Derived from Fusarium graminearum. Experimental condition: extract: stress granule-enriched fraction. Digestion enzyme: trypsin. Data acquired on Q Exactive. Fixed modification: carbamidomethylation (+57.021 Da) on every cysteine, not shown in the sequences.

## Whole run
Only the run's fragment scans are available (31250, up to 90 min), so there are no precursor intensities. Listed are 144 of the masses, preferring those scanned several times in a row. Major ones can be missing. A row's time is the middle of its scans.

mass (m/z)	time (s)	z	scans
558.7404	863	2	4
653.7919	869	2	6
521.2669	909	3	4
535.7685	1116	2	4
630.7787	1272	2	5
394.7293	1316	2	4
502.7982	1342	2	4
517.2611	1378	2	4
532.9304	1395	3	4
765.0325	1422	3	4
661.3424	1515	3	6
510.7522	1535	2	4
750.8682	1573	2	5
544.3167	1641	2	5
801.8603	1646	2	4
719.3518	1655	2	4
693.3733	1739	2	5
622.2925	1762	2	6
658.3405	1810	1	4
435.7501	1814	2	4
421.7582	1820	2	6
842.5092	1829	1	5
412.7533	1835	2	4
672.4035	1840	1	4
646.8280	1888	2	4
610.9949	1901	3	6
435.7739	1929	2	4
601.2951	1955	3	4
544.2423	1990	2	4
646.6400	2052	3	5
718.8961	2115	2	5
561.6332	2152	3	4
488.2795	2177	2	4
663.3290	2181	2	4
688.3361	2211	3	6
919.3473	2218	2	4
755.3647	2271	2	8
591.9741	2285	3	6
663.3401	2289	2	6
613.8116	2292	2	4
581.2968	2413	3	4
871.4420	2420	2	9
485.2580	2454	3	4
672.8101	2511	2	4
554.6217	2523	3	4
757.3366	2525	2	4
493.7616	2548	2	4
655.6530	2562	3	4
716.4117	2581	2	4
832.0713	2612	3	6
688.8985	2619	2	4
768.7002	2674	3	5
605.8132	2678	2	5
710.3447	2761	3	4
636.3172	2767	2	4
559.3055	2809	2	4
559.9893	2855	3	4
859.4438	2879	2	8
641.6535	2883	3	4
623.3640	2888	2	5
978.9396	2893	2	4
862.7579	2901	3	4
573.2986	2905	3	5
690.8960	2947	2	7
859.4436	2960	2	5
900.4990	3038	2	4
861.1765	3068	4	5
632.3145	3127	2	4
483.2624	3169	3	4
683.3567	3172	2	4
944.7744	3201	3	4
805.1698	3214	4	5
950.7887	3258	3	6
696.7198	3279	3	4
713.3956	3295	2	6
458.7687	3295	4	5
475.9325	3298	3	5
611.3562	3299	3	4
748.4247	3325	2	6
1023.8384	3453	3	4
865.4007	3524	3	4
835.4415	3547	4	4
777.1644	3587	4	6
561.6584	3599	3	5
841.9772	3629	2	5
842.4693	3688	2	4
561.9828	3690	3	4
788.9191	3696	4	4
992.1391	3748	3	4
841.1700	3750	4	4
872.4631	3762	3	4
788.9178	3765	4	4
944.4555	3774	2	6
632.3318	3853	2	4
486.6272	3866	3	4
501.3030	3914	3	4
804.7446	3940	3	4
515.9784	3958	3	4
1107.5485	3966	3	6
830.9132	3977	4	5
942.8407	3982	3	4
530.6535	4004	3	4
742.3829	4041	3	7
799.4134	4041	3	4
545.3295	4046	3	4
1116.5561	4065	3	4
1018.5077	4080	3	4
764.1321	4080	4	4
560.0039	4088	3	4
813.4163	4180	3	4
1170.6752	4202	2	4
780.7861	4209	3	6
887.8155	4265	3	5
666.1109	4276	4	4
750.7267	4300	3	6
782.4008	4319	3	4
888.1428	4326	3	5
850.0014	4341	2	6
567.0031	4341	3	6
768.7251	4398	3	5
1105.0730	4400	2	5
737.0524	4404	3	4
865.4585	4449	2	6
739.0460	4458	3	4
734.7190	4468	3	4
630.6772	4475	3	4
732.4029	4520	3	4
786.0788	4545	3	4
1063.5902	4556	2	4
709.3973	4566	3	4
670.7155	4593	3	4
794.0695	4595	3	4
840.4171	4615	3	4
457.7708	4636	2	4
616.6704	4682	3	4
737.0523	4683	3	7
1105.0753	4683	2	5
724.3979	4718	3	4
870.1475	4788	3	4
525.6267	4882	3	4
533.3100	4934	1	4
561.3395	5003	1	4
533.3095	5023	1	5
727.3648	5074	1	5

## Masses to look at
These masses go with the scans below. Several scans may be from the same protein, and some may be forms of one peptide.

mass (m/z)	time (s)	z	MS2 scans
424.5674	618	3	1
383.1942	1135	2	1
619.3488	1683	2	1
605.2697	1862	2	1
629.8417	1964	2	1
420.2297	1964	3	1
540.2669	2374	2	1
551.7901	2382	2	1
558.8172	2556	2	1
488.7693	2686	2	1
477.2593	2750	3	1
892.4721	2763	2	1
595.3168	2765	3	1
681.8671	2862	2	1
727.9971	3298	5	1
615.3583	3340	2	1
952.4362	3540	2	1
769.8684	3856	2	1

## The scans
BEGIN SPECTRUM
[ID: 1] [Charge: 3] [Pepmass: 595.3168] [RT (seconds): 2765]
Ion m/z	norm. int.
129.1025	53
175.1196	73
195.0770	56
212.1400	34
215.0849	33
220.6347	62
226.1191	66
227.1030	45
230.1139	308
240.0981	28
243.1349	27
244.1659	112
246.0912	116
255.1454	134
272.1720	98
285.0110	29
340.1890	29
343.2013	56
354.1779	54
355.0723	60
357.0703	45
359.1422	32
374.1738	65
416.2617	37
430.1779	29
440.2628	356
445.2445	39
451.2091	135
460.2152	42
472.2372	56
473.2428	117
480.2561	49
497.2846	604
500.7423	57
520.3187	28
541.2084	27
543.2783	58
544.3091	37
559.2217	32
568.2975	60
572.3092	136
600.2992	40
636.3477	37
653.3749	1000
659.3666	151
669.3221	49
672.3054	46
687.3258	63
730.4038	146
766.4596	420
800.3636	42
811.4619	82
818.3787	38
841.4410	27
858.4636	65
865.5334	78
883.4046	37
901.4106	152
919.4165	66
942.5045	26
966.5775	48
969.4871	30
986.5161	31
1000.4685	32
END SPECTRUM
Possible peptides:
  TQIEAGSMTVLGVGPAPR, probability 0.99
From: peptidyl-tRNA hydrolase (FUG_LOCUS72896, A0A4E9DLG8, Gibberella zeae)
Assignments:
- 175.1196: y(1)+
- 220.6347: y(4)++
- 226.1191: GPA internal
- 230.1139: b(2)+
- 243.1349: IE internal
- 255.1454: y(2)-NH3+
- 272.1720: y(2)+
- 343.2013: b(3)+
- 440.2628: y(4)+
- 472.2372: b(4)+
- 480.2561: y(5)-NH3+
- 497.2846: y(5)+
- 543.2783: b(5)+
- 572.3092: a(6)+
- 600.2992: b(6)+
- 636.3477: y(7)-NH3+
- 653.3749: y(7)+
- 669.3221: b(7)-H2O+
- 687.3258: b(7)+
- 766.4596: y(8)+
- 800.3636: b(8)-H2O+
- 818.3787: b(8)+
- 865.5334: y(9)+
- 901.4106: b(9)-H2O+
- 919.4165: b(9)+
- 966.5775: y(10)+
- 1000.4685: b(10)-H2O+

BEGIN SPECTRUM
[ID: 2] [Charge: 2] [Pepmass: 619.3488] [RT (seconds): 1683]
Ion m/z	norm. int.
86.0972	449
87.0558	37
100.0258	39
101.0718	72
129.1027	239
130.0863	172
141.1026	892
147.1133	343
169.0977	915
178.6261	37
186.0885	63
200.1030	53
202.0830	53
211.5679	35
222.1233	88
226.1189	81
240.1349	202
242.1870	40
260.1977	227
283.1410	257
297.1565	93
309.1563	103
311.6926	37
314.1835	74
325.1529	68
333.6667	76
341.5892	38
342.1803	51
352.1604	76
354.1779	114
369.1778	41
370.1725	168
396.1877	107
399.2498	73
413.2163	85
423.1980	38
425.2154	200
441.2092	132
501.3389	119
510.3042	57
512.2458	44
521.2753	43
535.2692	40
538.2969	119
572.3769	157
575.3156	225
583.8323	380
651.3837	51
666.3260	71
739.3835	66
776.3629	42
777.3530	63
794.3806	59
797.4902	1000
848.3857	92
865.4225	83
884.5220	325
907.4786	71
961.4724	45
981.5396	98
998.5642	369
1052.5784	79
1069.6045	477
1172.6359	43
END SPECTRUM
Possible peptides:
  APANSPQAQILK, probability 0.99
From: peptidyl-tRNA hydrolase (FUG_LOCUS72896, A0A4E9DLG8, Gibberella zeae)
Assignments:
- 86.0972: L/I immonium
- 87.0558: N immonium
- 101.0718: Q immonium
- 129.1027: y(1)-H2O+
- 130.0863: y(1)-NH3+
- 141.1026: a(2)+
- 147.1133: y(1)+
- 169.0977: b(2)+
- 186.0885: AN internal
- 200.1030: QA internal
- 202.0830: NS internal
- 222.1233: b(3)-H2O+
- 226.1189: PQ internal
- 240.1349: b(3)+
- 242.1870: y(2)-H2O+
- 260.1977: y(2)+
- 283.1410: PAN internal
- 297.1565: PQA internal
- 354.1779: b(4)+
- 370.1725: PANS internal
- 399.2498: y(7)++
- 413.2163: a(5)+
- 423.1980: b(5)-H2O+
- 425.2154: PQAQ internal
- 441.2092: b(5)+
- 501.3389: y(4)+
- 538.2969: PQAQI internal
- 572.3769: y(5)+
- 575.3156: y(11)-NH3++
- 583.8323: y(11)++
- 651.3837: PQAQIL internal
- 666.3260: b(7)+
- 797.4902: y(7)+
- 848.3857: b(9)-NH3+
- 865.4225: b(9)+
- 884.5220: y(8)+
- 961.4724: b(10)-NH3+
- 981.5396: y(9)-NH3+
- 998.5642: y(9)+
- 1052.5784: y(10)-NH3+
- 1069.6045: y(10)+

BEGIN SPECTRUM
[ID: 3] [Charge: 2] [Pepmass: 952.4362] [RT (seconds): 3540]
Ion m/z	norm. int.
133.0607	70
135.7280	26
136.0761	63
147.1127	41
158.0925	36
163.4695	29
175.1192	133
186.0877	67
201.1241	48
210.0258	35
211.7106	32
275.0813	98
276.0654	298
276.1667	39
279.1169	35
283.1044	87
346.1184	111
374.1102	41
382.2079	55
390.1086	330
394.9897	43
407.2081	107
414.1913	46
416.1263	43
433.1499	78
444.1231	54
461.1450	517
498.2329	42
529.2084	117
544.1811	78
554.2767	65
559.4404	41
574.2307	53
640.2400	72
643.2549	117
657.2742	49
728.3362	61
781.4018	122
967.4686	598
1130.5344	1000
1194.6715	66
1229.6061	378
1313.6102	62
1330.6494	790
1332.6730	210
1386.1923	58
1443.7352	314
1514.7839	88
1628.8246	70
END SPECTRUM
Possible peptides:
  DCNALTVYGENLFMTR, probability 0.99
From: Uncharacterized protein (FUG_LOCUS103983, A0A679NA14, Gibberella zeae)
Assignments:
- 136.0761: Y immonium
- 158.0925: y(1)-NH3+
- 175.1192: y(1)+
- 186.0877: NA internal
- 201.1241: TV internal
- 275.0813: CN internal
- 276.0654: b(2)+
- 276.1667: y(2)+
- 279.1169: FM internal
- 346.1184: CNA internal
- 390.1086: b(3)+
- 407.2081: y(3)+
- 433.1499: a(4)+
- 444.1231: b(4)-NH3+
- 461.1450: b(4)+
- 554.2767: y(4)+
- 574.2307: b(5)+
- 657.2742: b(6)-H2O+
- 781.4018: y(6)+
- 967.4686: y(8)+
- 1130.5344: y(9)+
- 1229.6061: y(10)+
- 1330.6494: y(11)+
- 1443.7352: y(12)+
- 1514.7839: y(13)+
- 1628.8246: y(14)+

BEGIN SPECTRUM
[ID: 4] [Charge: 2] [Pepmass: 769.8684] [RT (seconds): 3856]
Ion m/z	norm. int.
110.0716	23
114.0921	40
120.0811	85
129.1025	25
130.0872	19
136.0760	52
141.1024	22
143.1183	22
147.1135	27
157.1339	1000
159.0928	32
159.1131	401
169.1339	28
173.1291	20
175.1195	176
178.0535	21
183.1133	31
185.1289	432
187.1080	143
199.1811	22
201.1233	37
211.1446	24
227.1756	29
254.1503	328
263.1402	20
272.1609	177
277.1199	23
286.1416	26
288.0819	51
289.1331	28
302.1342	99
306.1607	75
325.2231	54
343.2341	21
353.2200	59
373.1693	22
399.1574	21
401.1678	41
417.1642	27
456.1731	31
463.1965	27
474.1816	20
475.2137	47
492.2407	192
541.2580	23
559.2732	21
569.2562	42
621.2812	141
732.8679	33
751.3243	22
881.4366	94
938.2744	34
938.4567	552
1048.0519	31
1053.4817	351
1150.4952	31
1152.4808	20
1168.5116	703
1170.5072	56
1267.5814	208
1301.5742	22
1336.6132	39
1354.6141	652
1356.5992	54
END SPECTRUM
Possible peptides:
  AISVDDGIFEWMR, probability 0.99
From: Uncharacterized protein (FUG_LOCUS103983, A0A679NA14, Gibberella zeae)
Assignments:
- 120.0811: F immonium
- 157.1339: a(2)+
- 159.0928: W immonium
- 159.1131: SV-CO internal
- 173.1291: IS-CO internal
- 175.1195: y(1)+
- 183.1133: IS-H2O internal
- 185.1289: b(2)+
- 187.1080: SV internal
- 201.1233: IS internal
- 254.1503: b(3)-H2O+
- 272.1609: b(3)+
- 277.1199: FE internal
- 286.1416: DGI internal
- 288.0819: DDG internal
- 289.1331: y(2)-NH3+
- 302.1342: SVD internal
- 306.1607: y(2)+
- 353.2200: b(4)-H2O+
- 401.1678: DDGI internal
- 417.1642: SVDD internal
- 463.1965: FEW internal
- 475.2137: y(3)-NH3+
- 492.2407: y(3)+
- 621.2812: y(4)+
- 751.3243: y(5)-NH3+
- 881.4366: y(6)+
- 938.4567: y(7)+
- 1053.4817: y(8)+
- 1150.4952: y(9)-H2O+
- 1168.5116: y(9)+
- 1267.5814: y(10)+
- 1336.6132: y(11)-H2O+
- 1354.6141: y(11)+

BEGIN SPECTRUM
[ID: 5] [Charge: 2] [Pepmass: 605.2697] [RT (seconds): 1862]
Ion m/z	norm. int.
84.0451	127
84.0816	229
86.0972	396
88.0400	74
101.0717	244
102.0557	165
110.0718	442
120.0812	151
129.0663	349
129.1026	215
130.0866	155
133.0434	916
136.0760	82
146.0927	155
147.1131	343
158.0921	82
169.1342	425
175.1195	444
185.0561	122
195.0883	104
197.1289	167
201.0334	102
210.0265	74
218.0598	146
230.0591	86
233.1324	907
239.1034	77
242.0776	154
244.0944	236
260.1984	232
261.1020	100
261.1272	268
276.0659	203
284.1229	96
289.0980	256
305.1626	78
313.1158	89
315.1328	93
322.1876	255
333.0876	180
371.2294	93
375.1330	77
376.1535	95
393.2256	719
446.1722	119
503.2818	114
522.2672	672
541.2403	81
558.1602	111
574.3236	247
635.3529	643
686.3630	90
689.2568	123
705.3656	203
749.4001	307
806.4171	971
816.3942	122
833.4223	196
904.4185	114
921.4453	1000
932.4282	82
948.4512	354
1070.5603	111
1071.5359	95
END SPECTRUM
Possible peptides:
  AGCDGNLEAFR, probability 0.99
From: Uncharacterized protein (FUG_LOCUS103983, A0A679NA14, Gibberella zeae)
Assignments:
- 84.0451: E-H2O immonium
- 86.0972: L/I immonium
- 88.0400: D immonium
- 101.0717: a(2)+
- 102.0557: E immonium
- 120.0812: F immonium
- 129.0663: b(2)+
- 133.0434: C(cam) immonium
- 158.0921: y(1)-NH3+
- 175.1195: y(1)+
- 218.0598: GC internal
- 261.1020: a(3)+
- 276.0659: CD internal
- 289.0980: b(3)+
- 305.1626: y(2)-NH3+
- 322.1876: y(2)+
- 333.0876: GCD internal
- 393.2256: y(3)+
- 522.2672: y(4)+
- 541.2403: y(9)++
- 558.1602: b(6)-NH3+
- 635.3529: y(5)+
- 749.4001: y(6)+
- 806.4171: y(7)+
- 904.4185: y(8)-NH3+
- 921.4453: y(8)+
Further peaks fit a co-eluting peptide: M(ox)LDQMANEIK, 2+, precursor 604.79. Ions: y(1)+ 147.1131, y(2)+ 260.1984, b(2)+ 261.1272, b(3)+ 376.1535, y(4)+ 503.2818, y(5)+ 574.3236, y(6)+ 705.3656, y(7)+ 833.4223, y(8)+ 948.4512

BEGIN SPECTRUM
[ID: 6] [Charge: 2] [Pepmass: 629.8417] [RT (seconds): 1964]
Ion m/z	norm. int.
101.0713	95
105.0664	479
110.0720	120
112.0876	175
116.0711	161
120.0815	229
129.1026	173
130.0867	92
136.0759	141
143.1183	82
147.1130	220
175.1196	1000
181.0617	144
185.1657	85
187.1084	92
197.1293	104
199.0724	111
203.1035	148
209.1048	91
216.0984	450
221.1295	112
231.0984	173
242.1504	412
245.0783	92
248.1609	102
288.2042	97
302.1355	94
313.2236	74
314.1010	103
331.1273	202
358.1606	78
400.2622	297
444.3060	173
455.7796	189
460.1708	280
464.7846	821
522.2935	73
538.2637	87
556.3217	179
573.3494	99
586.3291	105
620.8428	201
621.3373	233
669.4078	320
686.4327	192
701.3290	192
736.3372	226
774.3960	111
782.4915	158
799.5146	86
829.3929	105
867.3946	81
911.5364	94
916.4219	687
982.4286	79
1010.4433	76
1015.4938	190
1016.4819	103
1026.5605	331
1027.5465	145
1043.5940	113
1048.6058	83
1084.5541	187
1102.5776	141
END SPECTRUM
Possible peptides:
  SQDEILELRR, probability 0.99
From: peptidyl-tRNA hydrolase (FUG_LOCUS72896, A0A4E9DLG8, Gibberella zeae)
Assignments:
- 101.0713: Q immonium
- 112.0876: R-NH3 immonium
- 175.1196: y(1)+
- 199.0724: b(2)-NH3+
- 216.0984: b(2)+
- 245.0783: DE internal
- 314.1010: b(3)-NH3+
- 331.1273: b(3)+
- 358.1606: DEI internal
- 400.2622: y(6)++
- 444.3060: y(3)+
- 455.7796: y(7)-H2O++
- 460.1708: b(4)+
- 464.7846: y(7)++
- 522.2935: y(8)++
- 556.3217: y(4)-NH3+
- 573.3494: y(4)+
- 586.3291: y(9)++
- 620.8428: p-H2O++
- 621.3373: p-NH3++
- 669.4078: y(5)-NH3+
- 686.4327: y(5)+
- 782.4915: y(6)-NH3+
- 799.5146: y(6)+
- 911.5364: y(7)-NH3+
- 1026.5605: y(8)-NH3+
- 1043.5940: y(8)+
- 1084.5541: b(9)+

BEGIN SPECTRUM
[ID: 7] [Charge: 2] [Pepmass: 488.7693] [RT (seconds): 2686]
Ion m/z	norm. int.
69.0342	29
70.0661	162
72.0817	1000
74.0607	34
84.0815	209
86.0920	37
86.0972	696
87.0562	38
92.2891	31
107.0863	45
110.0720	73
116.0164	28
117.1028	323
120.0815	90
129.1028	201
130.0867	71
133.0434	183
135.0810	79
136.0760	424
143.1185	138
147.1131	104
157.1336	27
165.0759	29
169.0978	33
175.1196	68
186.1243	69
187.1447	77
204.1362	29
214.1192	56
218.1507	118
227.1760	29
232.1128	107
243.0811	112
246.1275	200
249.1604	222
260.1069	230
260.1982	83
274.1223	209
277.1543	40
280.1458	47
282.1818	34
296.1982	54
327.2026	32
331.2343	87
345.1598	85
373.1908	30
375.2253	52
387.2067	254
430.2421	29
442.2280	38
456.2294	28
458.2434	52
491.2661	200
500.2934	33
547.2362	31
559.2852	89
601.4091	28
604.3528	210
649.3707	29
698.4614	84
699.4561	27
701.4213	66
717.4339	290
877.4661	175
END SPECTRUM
Possible peptides:
  VCLLCLAK, probability 0.99
From: Uncharacterized protein (FUG_LOCUS103983, A0A679NA14, Gibberella zeae)
Assignments:
- 72.0817: V immonium
- 84.0815: K-NH3 immonium
- 86.0972: L/I immonium
- 129.1028: y(1)-H2O+
- 130.0867: y(1)-NH3+
- 133.0434: C(cam) immonium
- 147.1131: y(1)+
- 218.1507: y(2)+
- 227.1760: LL internal
- 232.1128: a(2)+
- 246.1275: CL-CO internal
- 260.1069: b(2)+
- 274.1223: CL internal
- 331.2343: y(3)+
- 345.1598: CLA internal
- 373.1908: b(3)+
- 387.2067: CLL internal
- 458.2434: LCLA internal
- 491.2661: y(4)+
- 500.2934: LLCL internal
- 547.2362: CLLC internal
- 604.3528: y(5)+
- 717.4339: y(6)+
- 877.4661: y(7)+

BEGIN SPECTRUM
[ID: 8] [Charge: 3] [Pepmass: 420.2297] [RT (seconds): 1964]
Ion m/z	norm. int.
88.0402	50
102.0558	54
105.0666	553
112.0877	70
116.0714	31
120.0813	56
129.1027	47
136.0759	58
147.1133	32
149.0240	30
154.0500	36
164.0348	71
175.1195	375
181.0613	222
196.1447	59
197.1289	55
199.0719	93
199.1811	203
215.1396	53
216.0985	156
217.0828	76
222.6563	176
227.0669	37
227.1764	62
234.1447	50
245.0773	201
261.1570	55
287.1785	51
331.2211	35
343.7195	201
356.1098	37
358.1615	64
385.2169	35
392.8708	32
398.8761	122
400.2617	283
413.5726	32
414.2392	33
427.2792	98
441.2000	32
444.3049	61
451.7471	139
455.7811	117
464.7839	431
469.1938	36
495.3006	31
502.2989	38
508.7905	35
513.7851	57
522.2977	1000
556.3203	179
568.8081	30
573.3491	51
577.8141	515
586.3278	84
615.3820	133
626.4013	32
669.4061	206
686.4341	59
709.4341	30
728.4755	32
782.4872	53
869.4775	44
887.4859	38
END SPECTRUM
The same neutral mass as scan 6, at another charge and at about the same time. Shared peaks include that scan's y(1)+, y(3)+, y(4)+, y(5)+, y(6)++, y(7)++, y(8)++ and y(9)++.
Possible peptides:
  SQDEILELRR, probability 0.99
From: peptidyl-tRNA hydrolase (FUG_LOCUS72896, A0A4E9DLG8, Gibberella zeae)
Assignments:
- 88.0402: D immonium
- 102.0558: E immonium
- 112.0877: R-NH3 immonium
- 175.1195: y(1)+
- 199.0719: b(2)-NH3+
- 199.1811: IL-CO internal
- 216.0985: b(2)+
- 217.0828: DE-CO internal
- 222.6563: y(3)++
- 227.0669: DE-H2O internal
- 227.1764: IL internal
- 245.0773: DE internal
- 287.1785: y(4)++
- 331.2211: y(2)+
- 343.7195: y(5)++
- 358.1615: DEI internal
- 400.2617: y(6)++
- 427.2792: y(3)-NH3+
- 444.3049: y(3)+
- 455.7811: y(7)-H2O++
- 464.7839: y(7)++
- 513.7851: y(8)-NH3++
- 522.2977: y(8)++
- 556.3203: y(4)-NH3+
- 573.3491: y(4)+
- 577.8141: y(9)-NH3++
- 586.3278: y(9)++
- 669.4061: y(5)-NH3+
- 686.4341: y(5)+
- 782.4872: y(6)-NH3+

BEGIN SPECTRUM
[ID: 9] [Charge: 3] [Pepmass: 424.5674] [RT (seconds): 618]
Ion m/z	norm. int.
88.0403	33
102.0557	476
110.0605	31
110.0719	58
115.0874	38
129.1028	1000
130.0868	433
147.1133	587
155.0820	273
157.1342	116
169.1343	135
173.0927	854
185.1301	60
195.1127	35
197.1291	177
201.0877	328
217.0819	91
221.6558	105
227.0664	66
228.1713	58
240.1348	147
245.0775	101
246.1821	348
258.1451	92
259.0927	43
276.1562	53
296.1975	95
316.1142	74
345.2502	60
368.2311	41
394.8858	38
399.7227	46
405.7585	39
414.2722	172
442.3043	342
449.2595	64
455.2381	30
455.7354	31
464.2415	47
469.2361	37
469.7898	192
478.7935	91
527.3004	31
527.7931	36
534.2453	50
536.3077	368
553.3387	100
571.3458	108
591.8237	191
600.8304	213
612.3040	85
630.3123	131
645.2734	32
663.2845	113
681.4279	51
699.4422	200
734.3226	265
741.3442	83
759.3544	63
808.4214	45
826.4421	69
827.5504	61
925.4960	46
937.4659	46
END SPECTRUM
Possible peptides:
  AEDEKKEPVVK, probability 0.99
From: peptidyl-tRNA hydrolase (FUG_LOCUS72896, A0A4E9DLG8, Gibberella zeae)
Assignments:
- 88.0403: D immonium
- 102.0557: E immonium
- 129.1028: y(1)-H2O+
- 130.0868: y(1)-NH3+
- 147.1133: y(1)+
- 169.1343: PV-CO internal
- 173.0927: a(2)+
- 197.1291: PV internal
- 201.0877: b(2)+
- 217.0819: ED-CO internal
- 221.6558: y(4)++
- 227.0664: ED-H2O internal
- 228.1713: y(2)-H2O+
- 240.1348: EK-H2O internal
- 245.0775: ED internal
- 246.1821: y(2)+
- 258.1451: EK internal
- 296.1975: PVV internal
- 316.1142: b(3)+
- 345.2502: y(3)+
- 405.7585: y(7)-NH3++
- 414.2722: y(7)++
- 442.3043: y(4)+
- 469.7898: y(8)-H2O++
- 478.7935: y(8)++
- 527.3004: y(9)-H2O++
- 527.7931: y(9)-NH3++
- 536.3077: y(9)++
- 553.3387: y(5)-H2O+
- 571.3458: y(5)+
- 591.8237: y(10)-H2O++
- 600.8304: y(10)++
- 681.4279: y(6)-H2O+
- 699.4422: y(6)+

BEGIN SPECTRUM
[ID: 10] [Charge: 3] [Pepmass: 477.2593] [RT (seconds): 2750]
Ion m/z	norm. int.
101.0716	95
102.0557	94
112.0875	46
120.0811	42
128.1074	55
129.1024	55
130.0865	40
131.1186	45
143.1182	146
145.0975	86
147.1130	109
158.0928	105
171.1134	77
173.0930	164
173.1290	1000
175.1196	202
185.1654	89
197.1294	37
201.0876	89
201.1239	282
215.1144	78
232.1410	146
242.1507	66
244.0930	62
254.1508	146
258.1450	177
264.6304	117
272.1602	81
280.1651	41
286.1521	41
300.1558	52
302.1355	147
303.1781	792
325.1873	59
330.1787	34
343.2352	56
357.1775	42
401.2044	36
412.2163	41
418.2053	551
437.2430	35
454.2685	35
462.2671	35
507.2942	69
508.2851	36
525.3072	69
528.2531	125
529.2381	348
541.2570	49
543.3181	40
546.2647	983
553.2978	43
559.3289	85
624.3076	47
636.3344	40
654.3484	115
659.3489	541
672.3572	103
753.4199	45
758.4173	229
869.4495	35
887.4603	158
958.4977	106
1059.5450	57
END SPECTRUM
Possible peptides:
  SLGLTAEVIQDAGR, probability 0.99
From: peptidyl-tRNA hydrolase (FUG_LOCUS72896, A0A4E9DLG8, Gibberella zeae)
Assignments:
- 101.0716: Q immonium
- 102.0557: E immonium
- 112.0875: R-NH3 immonium
- 143.1182: LG-CO internal
- 145.0975: TA-CO internal
- 158.0928: y(1)-NH3+
- 171.1134: LG internal
- 173.0930: TA internal
- 173.1290: a(2)+
- 175.1196: y(1)+
- 201.0876: AE internal
- 201.1239: b(2)+
- 215.1144: y(2)-NH3+
- 232.1410: y(2)+
- 242.1507: IQ internal
- 244.0930: QD internal
- 254.1508: GLT-H2O internal
- 258.1450: b(3)+
- 264.6304: y(5)-H2O++
- 272.1602: GLT internal
- 286.1521: y(3)-NH3+
- 300.1558: AEV internal
- 302.1355: TAE internal
- 303.1781: y(3)+
- 330.1787: y(6)++
- 357.1775: IQD internal
- 401.2044: TAEV internal
- 418.2053: y(4)+
- 454.2685: b(5)-H2O+
- 525.3072: b(6)-H2O+
- 528.2531: y(5)-H2O+
- 529.2381: y(5)-NH3+
- 543.3181: b(6)+
- 546.2647: y(5)+
- 654.3484: b(7)-H2O+
- 659.3489: y(6)+
- 672.3572: b(7)+
- 753.4199: b(8)-H2O+
- 758.4173: y(7)+
- 869.4495: y(8)-H2O+
- 887.4603: y(8)+
- 958.4977: y(9)+
- 1059.5450: y(10)+

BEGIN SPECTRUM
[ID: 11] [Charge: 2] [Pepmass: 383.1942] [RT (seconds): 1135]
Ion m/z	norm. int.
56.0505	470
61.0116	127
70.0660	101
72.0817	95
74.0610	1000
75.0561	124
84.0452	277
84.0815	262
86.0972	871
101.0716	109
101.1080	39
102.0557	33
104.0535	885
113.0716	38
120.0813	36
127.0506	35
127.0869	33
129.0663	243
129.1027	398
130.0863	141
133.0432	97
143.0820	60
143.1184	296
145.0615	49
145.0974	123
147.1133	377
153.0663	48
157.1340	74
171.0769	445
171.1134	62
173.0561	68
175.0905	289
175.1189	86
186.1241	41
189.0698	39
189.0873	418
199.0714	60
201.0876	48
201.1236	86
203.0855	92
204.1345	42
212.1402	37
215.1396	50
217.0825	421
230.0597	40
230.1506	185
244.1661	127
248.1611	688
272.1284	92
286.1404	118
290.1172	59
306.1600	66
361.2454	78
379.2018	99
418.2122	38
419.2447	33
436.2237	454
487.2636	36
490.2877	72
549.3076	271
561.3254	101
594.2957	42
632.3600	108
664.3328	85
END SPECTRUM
Possible peptides:
  TDLGMTK, probability 0.99
From: peptidyl-tRNA hydrolase (FUG_LOCUS72896, A0A4E9DLG8, Gibberella zeae)
Assignments:
- 74.0610: a(1)+
- 84.0815: K-NH3 immonium
- 86.0972: L/I immonium
- 101.1080: K immonium
- 104.0535: M immonium
- 129.1027: y(1)-H2O+
- 130.0863: y(1)-NH3+
- 143.1184: LG-CO internal
- 147.1133: y(1)+
- 171.1134: LG internal
- 189.0698: GM internal
- 189.0873: a(2)+
- 199.0714: b(2)-H2O+
- 217.0825: b(2)+
- 230.1506: y(2)-H2O+
- 248.1611: y(2)+
- 286.1404: DLG internal
- 290.1172: GMT internal
- 379.2018: y(3)+
- 418.2122: y(4)-H2O+
- 436.2237: y(4)+
- 549.3076: y(5)+
- 664.3328: y(6)+

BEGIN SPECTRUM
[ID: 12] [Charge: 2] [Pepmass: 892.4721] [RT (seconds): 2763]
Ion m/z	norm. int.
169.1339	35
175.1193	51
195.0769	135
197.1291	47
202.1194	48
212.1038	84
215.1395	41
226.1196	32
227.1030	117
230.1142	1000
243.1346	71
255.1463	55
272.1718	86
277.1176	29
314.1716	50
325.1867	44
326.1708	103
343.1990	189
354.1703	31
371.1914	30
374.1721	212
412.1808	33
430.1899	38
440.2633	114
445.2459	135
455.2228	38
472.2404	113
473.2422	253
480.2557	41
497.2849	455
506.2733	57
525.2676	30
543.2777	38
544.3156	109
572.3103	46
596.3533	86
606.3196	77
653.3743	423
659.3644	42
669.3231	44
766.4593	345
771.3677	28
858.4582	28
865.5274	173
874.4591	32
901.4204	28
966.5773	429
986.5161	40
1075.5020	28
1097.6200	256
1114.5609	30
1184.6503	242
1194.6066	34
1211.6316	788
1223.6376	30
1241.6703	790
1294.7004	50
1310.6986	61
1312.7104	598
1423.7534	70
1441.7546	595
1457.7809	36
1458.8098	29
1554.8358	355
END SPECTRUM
Same neutral mass as scan 1, at another charge and at about the same time. Recurring here: scan 1's y(1)+, y(2)+, y(4)+, y(5)+, y(7)+, y(8)+, y(9)+ and y(10)+.
Possible peptides:
  TQIEAGSMTVLGVGPAPR, probability 0.99
From: peptidyl-tRNA hydrolase (FUG_LOCUS72896, A0A4E9DLG8, Gibberella zeae)
Assignments:
- 175.1193: y(1)+
- 202.1194: a(2)+
- 212.1038: b(2)-H2O+
- 215.1395: IE-CO internal
- 226.1196: GPA internal
- 230.1142: b(2)+
- 243.1346: IE internal
- 255.1463: y(2)-NH3+
- 272.1718: y(2)+
- 314.1716: IEA internal
- 325.1867: b(3)-H2O+
- 326.1708: b(3)-NH3+
- 343.1990: b(3)+
- 371.1914: QIE internal
- 440.2633: y(4)+
- 445.2459: MTVL internal
- 472.2404: b(4)+
- 480.2557: y(5)-NH3+
- 497.2849: y(5)+
- 525.2676: b(5)-H2O+
- 543.2777: b(5)+
- 596.3533: y(6)+
- 653.3743: y(7)+
- 669.3231: b(7)-H2O+
- 766.4593: y(8)+
- 865.5274: y(9)+
- 966.5773: y(10)+
- 1097.6200: y(11)+
- 1184.6503: y(12)+
- 1241.6703: y(13)+
- 1294.7004: y(14)-H2O+
- 1312.7104: y(14)+
- 1554.8358: y(16)+

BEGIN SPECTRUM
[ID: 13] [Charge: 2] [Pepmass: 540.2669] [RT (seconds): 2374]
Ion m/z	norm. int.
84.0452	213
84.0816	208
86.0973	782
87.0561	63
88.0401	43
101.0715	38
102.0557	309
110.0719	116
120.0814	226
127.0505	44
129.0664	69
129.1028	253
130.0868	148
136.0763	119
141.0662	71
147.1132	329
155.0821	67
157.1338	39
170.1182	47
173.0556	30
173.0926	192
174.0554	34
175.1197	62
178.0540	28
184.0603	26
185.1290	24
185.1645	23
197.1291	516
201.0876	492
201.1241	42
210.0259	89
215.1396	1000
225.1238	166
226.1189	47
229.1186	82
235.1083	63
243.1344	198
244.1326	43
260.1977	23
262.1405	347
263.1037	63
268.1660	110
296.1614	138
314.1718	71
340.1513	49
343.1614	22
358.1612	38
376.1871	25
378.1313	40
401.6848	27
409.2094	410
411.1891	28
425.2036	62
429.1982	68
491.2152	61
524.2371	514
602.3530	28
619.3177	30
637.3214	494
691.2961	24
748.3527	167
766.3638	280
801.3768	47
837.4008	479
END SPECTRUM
Possible peptides:
  ELAEIDFDK, probability 0.99
From: Uncharacterized protein (FUG_LOCUS103983, A0A679NA14, Gibberella zeae)
Assignments:
- 84.0452: E-H2O immonium
- 84.0816: K-NH3 immonium
- 86.0973: L/I immonium
- 88.0401: D immonium
- 102.0557: a(1)+
- 120.0814: F immonium
- 129.1028: y(1)-H2O+
- 130.0868: y(1)-NH3+
- 147.1132: y(1)+
- 157.1338: LA-CO internal
- 173.0926: AE-CO internal
- 185.1290: LA internal
- 201.0876: AE internal
- 201.1241: ID-CO internal
- 215.1396: a(2)+
- 225.1238: b(2)-H2O+
- 229.1186: ID internal
- 235.1083: DF-CO internal
- 243.1344: b(2)+
- 244.1326: y(2)-H2O+
- 262.1405: y(2)+
- 263.1037: DF internal
- 296.1614: b(3)-H2O+
- 314.1718: b(3)+
- 340.1513: EID-H2O internal
- 358.1612: EID internal
- 376.1871: IDF internal
- 378.1313: DFD internal
- 409.2094: y(3)+
- 425.2036: b(4)-H2O+
- 429.1982: AEID internal
- 491.2152: IDFD internal
- 524.2371: y(4)+
- 637.3214: y(5)+
- 748.3527: y(6)-H2O+
- 766.3638: y(6)+
- 837.4008: y(7)+

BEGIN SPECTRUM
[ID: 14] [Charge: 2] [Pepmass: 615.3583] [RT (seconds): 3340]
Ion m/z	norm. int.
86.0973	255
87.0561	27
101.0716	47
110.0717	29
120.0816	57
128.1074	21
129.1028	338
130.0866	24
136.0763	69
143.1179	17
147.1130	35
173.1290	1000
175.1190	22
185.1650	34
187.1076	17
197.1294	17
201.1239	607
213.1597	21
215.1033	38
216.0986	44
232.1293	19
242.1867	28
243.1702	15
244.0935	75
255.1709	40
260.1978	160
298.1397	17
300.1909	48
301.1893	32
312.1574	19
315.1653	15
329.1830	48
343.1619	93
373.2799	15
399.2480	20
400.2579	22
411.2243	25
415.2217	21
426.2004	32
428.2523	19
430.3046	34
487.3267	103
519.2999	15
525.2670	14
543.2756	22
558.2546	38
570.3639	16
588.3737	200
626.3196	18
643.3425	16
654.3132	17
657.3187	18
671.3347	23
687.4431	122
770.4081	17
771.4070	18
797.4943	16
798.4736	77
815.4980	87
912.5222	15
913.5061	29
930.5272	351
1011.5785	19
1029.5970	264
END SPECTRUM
Possible peptides:
  SLVDQVTGGLKL, probability 0.99
From: peptidyl-tRNA hydrolase (FUG_LOCUS72896, A0A4E9DLG8, Gibberella zeae)
Assignments:
- 86.0973: L/I immonium
- 101.0716: Q immonium
- 173.1290: a(2)+
- 185.1650: LV-CO internal
- 187.1076: VD-CO internal
- 201.1239: b(2)+
- 213.1597: LV internal
- 215.1033: VD internal
- 216.0986: TGG internal
- 242.1867: y(2)-H2O+
- 243.1702: y(2)-NH3+
- 244.0935: DQ internal
- 260.1978: y(2)+
- 300.1909: b(3)+
- 315.1653: VTGG internal
- 329.1830: QVT internal
- 343.1619: VDQ internal
- 373.2799: y(3)+
- 399.2480: y(8)-H2O++
- 415.2217: b(4)+
- 430.3046: y(4)+
- 487.3267: y(5)+
- 525.2670: b(5)-H2O+
- 543.2756: b(5)+
- 570.3639: y(6)-H2O+
- 588.3737: y(6)+
- 687.4431: y(7)+
- 797.4943: y(8)-H2O+
- 798.4736: y(8)-NH3+
- 815.4980: y(8)+
- 912.5222: y(9)-H2O+
- 913.5061: y(9)-NH3+
- 930.5272: y(9)+
- 1011.5785: y(10)-H2O+
- 1029.5970: y(10)+

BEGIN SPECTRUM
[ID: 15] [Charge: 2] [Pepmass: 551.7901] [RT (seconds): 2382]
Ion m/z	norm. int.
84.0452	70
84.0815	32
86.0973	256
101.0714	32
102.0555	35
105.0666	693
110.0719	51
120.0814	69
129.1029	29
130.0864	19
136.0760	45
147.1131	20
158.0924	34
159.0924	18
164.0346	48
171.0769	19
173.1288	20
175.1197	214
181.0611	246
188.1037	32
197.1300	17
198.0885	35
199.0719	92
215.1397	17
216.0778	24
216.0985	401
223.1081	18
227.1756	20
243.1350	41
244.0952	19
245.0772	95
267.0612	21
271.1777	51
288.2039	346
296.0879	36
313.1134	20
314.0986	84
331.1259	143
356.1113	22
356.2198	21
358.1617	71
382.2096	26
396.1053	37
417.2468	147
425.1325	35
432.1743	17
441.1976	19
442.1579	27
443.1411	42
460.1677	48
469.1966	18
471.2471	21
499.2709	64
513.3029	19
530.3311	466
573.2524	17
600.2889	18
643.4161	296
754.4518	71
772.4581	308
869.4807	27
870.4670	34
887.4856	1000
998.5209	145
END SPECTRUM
Relative to scan 8, this peptide measures about 156.10 Da lighter. Recurring here: scan 8's b(2)+ and y(1)+. Moved by the same mass: scan 8's y(3)+ to 288.2039 (y(2)+ here), y(4)+ to 417.2468 (y(3)+ here), y(5)+ to 530.3311 (y(4)+ here).
Possible peptides:
  SQDEILELR, probability 0.99
From: peptidyl-tRNA hydrolase (FUG_LOCUS72896, A0A4E9DLG8, Gibberella zeae)
Assignments:
- 84.0452: E-H2O immonium
- 86.0973: L/I immonium
- 101.0714: Q immonium
- 102.0555: E immonium
- 158.0924: y(1)-NH3+
- 175.1197: y(1)+
- 188.1037: a(2)+
- 198.0885: b(2)-H2O+
- 199.0719: b(2)-NH3+
- 215.1397: EI-CO internal
- 216.0985: b(2)+
- 227.1756: IL internal
- 243.1350: EI internal
- 244.0952: QD internal
- 245.0772: DE internal
- 271.1777: y(2)-NH3+
- 288.2039: y(2)+
- 313.1134: b(3)-H2O+
- 314.0986: b(3)-NH3+
- 331.1259: b(3)+
- 356.2198: EIL internal
- 358.1617: DEI internal
- 417.2468: y(3)+
- 432.1743: a(4)+
- 442.1579: b(4)-H2O+
- 443.1411: b(4)-NH3+
- 460.1677: b(4)+
- 471.2471: DEIL internal
- 499.2709: y(8)-H2O++
- 513.3029: y(4)-NH3+
- 530.3311: y(4)+
- 573.2524: b(5)+
- 643.4161: y(5)+
- 754.4518: y(6)-H2O+
- 772.4581: y(6)+
- 869.4807: y(7)-H2O+
- 870.4670: y(7)-NH3+
- 887.4856: y(7)+
- 998.5209: y(8)-NH3+

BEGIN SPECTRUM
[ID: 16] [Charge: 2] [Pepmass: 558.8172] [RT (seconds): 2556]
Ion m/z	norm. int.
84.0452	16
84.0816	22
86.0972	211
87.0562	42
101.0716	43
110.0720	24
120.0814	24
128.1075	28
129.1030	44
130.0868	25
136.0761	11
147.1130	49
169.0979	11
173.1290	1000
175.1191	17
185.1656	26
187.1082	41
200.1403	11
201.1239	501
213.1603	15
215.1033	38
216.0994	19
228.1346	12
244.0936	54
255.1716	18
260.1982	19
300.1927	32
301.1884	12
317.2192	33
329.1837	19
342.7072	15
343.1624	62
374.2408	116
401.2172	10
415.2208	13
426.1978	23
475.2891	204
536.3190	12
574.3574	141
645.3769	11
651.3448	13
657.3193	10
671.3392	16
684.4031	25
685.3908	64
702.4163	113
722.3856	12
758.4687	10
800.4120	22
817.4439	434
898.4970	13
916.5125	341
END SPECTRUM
Relative to scan 14, this peptide measures about 113.08 Da lighter. The peaks in common include scan 14's b(2)+, b(3)+ and b(4)+. Shifted by that mass: that scan's y(2)+ to 147.1130 (y(1)+ here), y(3)+ to 260.1982 (y(2)+ here), y(4)+ to 317.2192 (y(3)+ here), y(5)+ to 374.2408 (y(4)+ here), y(6)+ to 475.2891 (y(5)+ here).
Possible peptides:
  SLVDQVTGGLK, probability 0.99
From: peptidyl-tRNA hydrolase (FUG_LOCUS72896, A0A4E9DLG8, Gibberella zeae)
Assignments:
- 84.0452: Q-NH3 immonium
- 84.0816: K-NH3 immonium
- 86.0972: L/I immonium
- 101.0716: Q immonium
- 129.1030: y(1)-H2O+
- 130.0868: y(1)-NH3+
- 147.1130: y(1)+
- 173.1290: a(2)+
- 185.1656: LV-CO internal
- 187.1082: VD-CO internal
- 200.1403: QV-CO internal
- 201.1239: b(2)+
- 213.1603: LV internal
- 215.1033: VD internal
- 216.0994: TGG internal
- 228.1346: QV internal
- 244.0936: DQ internal
- 260.1982: y(2)+
- 300.1927: b(3)+
- 317.2192: y(3)+
- 329.1837: QVT internal
- 342.7072: y(7)-H2O++
- 343.1624: VDQ internal
- 374.2408: y(4)+
- 415.2208: b(4)+
- 475.2891: y(5)+
- 574.3574: y(6)+
- 684.4031: y(7)-H2O+
- 685.3908: y(7)-NH3+
- 702.4163: y(7)+
- 800.4120: b(8)+
- 817.4439: y(8)+
- 898.4970: y(9)-H2O+
- 916.5125: y(9)+

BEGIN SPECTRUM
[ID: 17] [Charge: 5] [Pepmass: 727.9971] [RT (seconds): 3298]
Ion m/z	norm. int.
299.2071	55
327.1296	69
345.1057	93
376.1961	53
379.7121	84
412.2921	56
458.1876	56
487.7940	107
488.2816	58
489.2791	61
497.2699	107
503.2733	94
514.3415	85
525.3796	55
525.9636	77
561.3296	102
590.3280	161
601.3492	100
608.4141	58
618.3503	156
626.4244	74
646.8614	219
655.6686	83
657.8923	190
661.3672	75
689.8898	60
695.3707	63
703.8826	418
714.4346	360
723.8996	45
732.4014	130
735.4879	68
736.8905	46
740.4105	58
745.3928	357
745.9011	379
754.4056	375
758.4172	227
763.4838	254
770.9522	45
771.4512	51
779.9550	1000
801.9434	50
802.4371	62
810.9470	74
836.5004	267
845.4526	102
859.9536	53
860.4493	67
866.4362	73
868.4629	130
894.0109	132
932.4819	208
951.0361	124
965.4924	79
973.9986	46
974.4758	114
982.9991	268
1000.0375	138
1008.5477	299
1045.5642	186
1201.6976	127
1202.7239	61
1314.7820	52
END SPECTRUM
Possible peptides: not identified

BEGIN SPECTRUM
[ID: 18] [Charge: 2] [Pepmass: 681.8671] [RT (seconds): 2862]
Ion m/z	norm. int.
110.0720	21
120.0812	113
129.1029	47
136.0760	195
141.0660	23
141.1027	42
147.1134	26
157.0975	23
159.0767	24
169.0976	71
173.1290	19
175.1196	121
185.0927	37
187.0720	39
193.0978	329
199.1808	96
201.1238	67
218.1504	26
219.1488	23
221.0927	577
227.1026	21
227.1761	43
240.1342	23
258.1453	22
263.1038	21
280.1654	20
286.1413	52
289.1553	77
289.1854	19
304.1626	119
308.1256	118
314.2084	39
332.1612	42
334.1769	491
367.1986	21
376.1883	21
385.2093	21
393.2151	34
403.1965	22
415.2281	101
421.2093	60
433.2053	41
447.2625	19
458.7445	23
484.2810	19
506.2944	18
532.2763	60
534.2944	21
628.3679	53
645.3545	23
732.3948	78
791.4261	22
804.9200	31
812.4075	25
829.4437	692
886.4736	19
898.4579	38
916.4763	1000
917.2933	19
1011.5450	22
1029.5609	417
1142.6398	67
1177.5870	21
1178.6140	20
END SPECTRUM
Possible peptides:
  GYLISPSLVEER, probability 0.99
From: peptidyl-tRNA hydrolase (FUG_LOCUS72896, A0A4E9DLG8, Gibberella zeae)
Assignments:
- 136.0760: Y immonium
- 157.0975: SP-CO internal
- 173.1290: IS-CO internal
- 175.1196: y(1)+
- 185.0927: SP internal
- 193.0978: a(2)+
- 199.1808: LI-CO internal
- 201.1238: IS internal
- 221.0927: b(2)+
- 227.1761: LI internal
- 304.1626: y(2)+
- 314.2084: LIS internal
- 334.1769: b(3)+
- 385.2093: ISPS internal
- 415.2281: y(7)++
- 433.2053: y(3)+
- 447.2625: b(4)+
- 458.7445: y(8)++
- 532.2763: y(4)+
- 534.2944: b(5)+
- 645.3545: y(5)+
- 732.3948: y(6)+
- 829.4437: y(7)+
- 898.4579: y(8)-H2O+
- 916.4763: y(8)+
- 1011.5450: y(9)-H2O+
- 1029.5609: y(9)+
- 1142.6398: y(10)+

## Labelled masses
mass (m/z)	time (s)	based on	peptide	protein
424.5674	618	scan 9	AEDEKKEPVVK	peptidyl-tRNA hydrolase (A0A4E9DLG8)
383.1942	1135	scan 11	TDLGMTK	peptidyl-tRNA hydrolase (A0A4E9DLG8)
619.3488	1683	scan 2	APANSPQAQILK	peptidyl-tRNA hydrolase (A0A4E9DLG8)
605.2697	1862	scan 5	AGCDGNLEAFR	Uncharacterized protein (A0A679NA14)
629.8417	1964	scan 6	SQDEILELRR	peptidyl-tRNA hydrolase (A0A4E9DLG8)
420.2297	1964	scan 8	SQDEILELRR	peptidyl-tRNA hydrolase (A0A4E9DLG8)
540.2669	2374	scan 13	ELAEIDFDK	Uncharacterized protein (A0A679NA14)
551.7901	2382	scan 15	SQDEILELR	peptidyl-tRNA hydrolase (A0A4E9DLG8)
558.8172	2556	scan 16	SLVDQVTGGLK	peptidyl-tRNA hydrolase (A0A4E9DLG8)
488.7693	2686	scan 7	VCLLCLAK	Uncharacterized protein (A0A679NA14)
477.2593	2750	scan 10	SLGLTAEVIQDAGR	peptidyl-tRNA hydrolase (A0A4E9DLG8)
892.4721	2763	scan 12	TQIEAGSMTVLGVGPAPR	peptidyl-tRNA hydrolase (A0A4E9DLG8)
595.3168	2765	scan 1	TQIEAGSMTVLGVGPAPR	peptidyl-tRNA hydrolase (A0A4E9DLG8)
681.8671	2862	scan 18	GYLISPSLVEER	peptidyl-tRNA hydrolase (A0A4E9DLG8)
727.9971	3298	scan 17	unlabelled	-
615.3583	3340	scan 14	SLVDQVTGGLKL	peptidyl-tRNA hydrolase (A0A4E9DLG8)
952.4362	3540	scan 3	DCNALTVYGENLFMTR	Uncharacterized protein (A0A679NA14)
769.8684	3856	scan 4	AISVDDGIFEWMR	Uncharacterized protein (A0A679NA14)

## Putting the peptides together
- Scans 1, 2, 6, 8, 9, 10, 11, 12, 14, 15, 16 and 18: 10 peptides of peptidyl-tRNA hydrolase (FUG_LOCUS72896, A0A4E9DLG8, Gibberella zeae). These scans cover residues 416-427, 469-479, 493-499, 520-531, 547-556 and 560-603 of its 604 residues.
- Scans 3, 4, 5, 7 and 13: 5 peptides of Uncharacterized protein (FUG_LOCUS103983, A0A679NA14, Gibberella zeae). These scans cover residues 226-241, 253-273 and 319-338 of its 368 residues.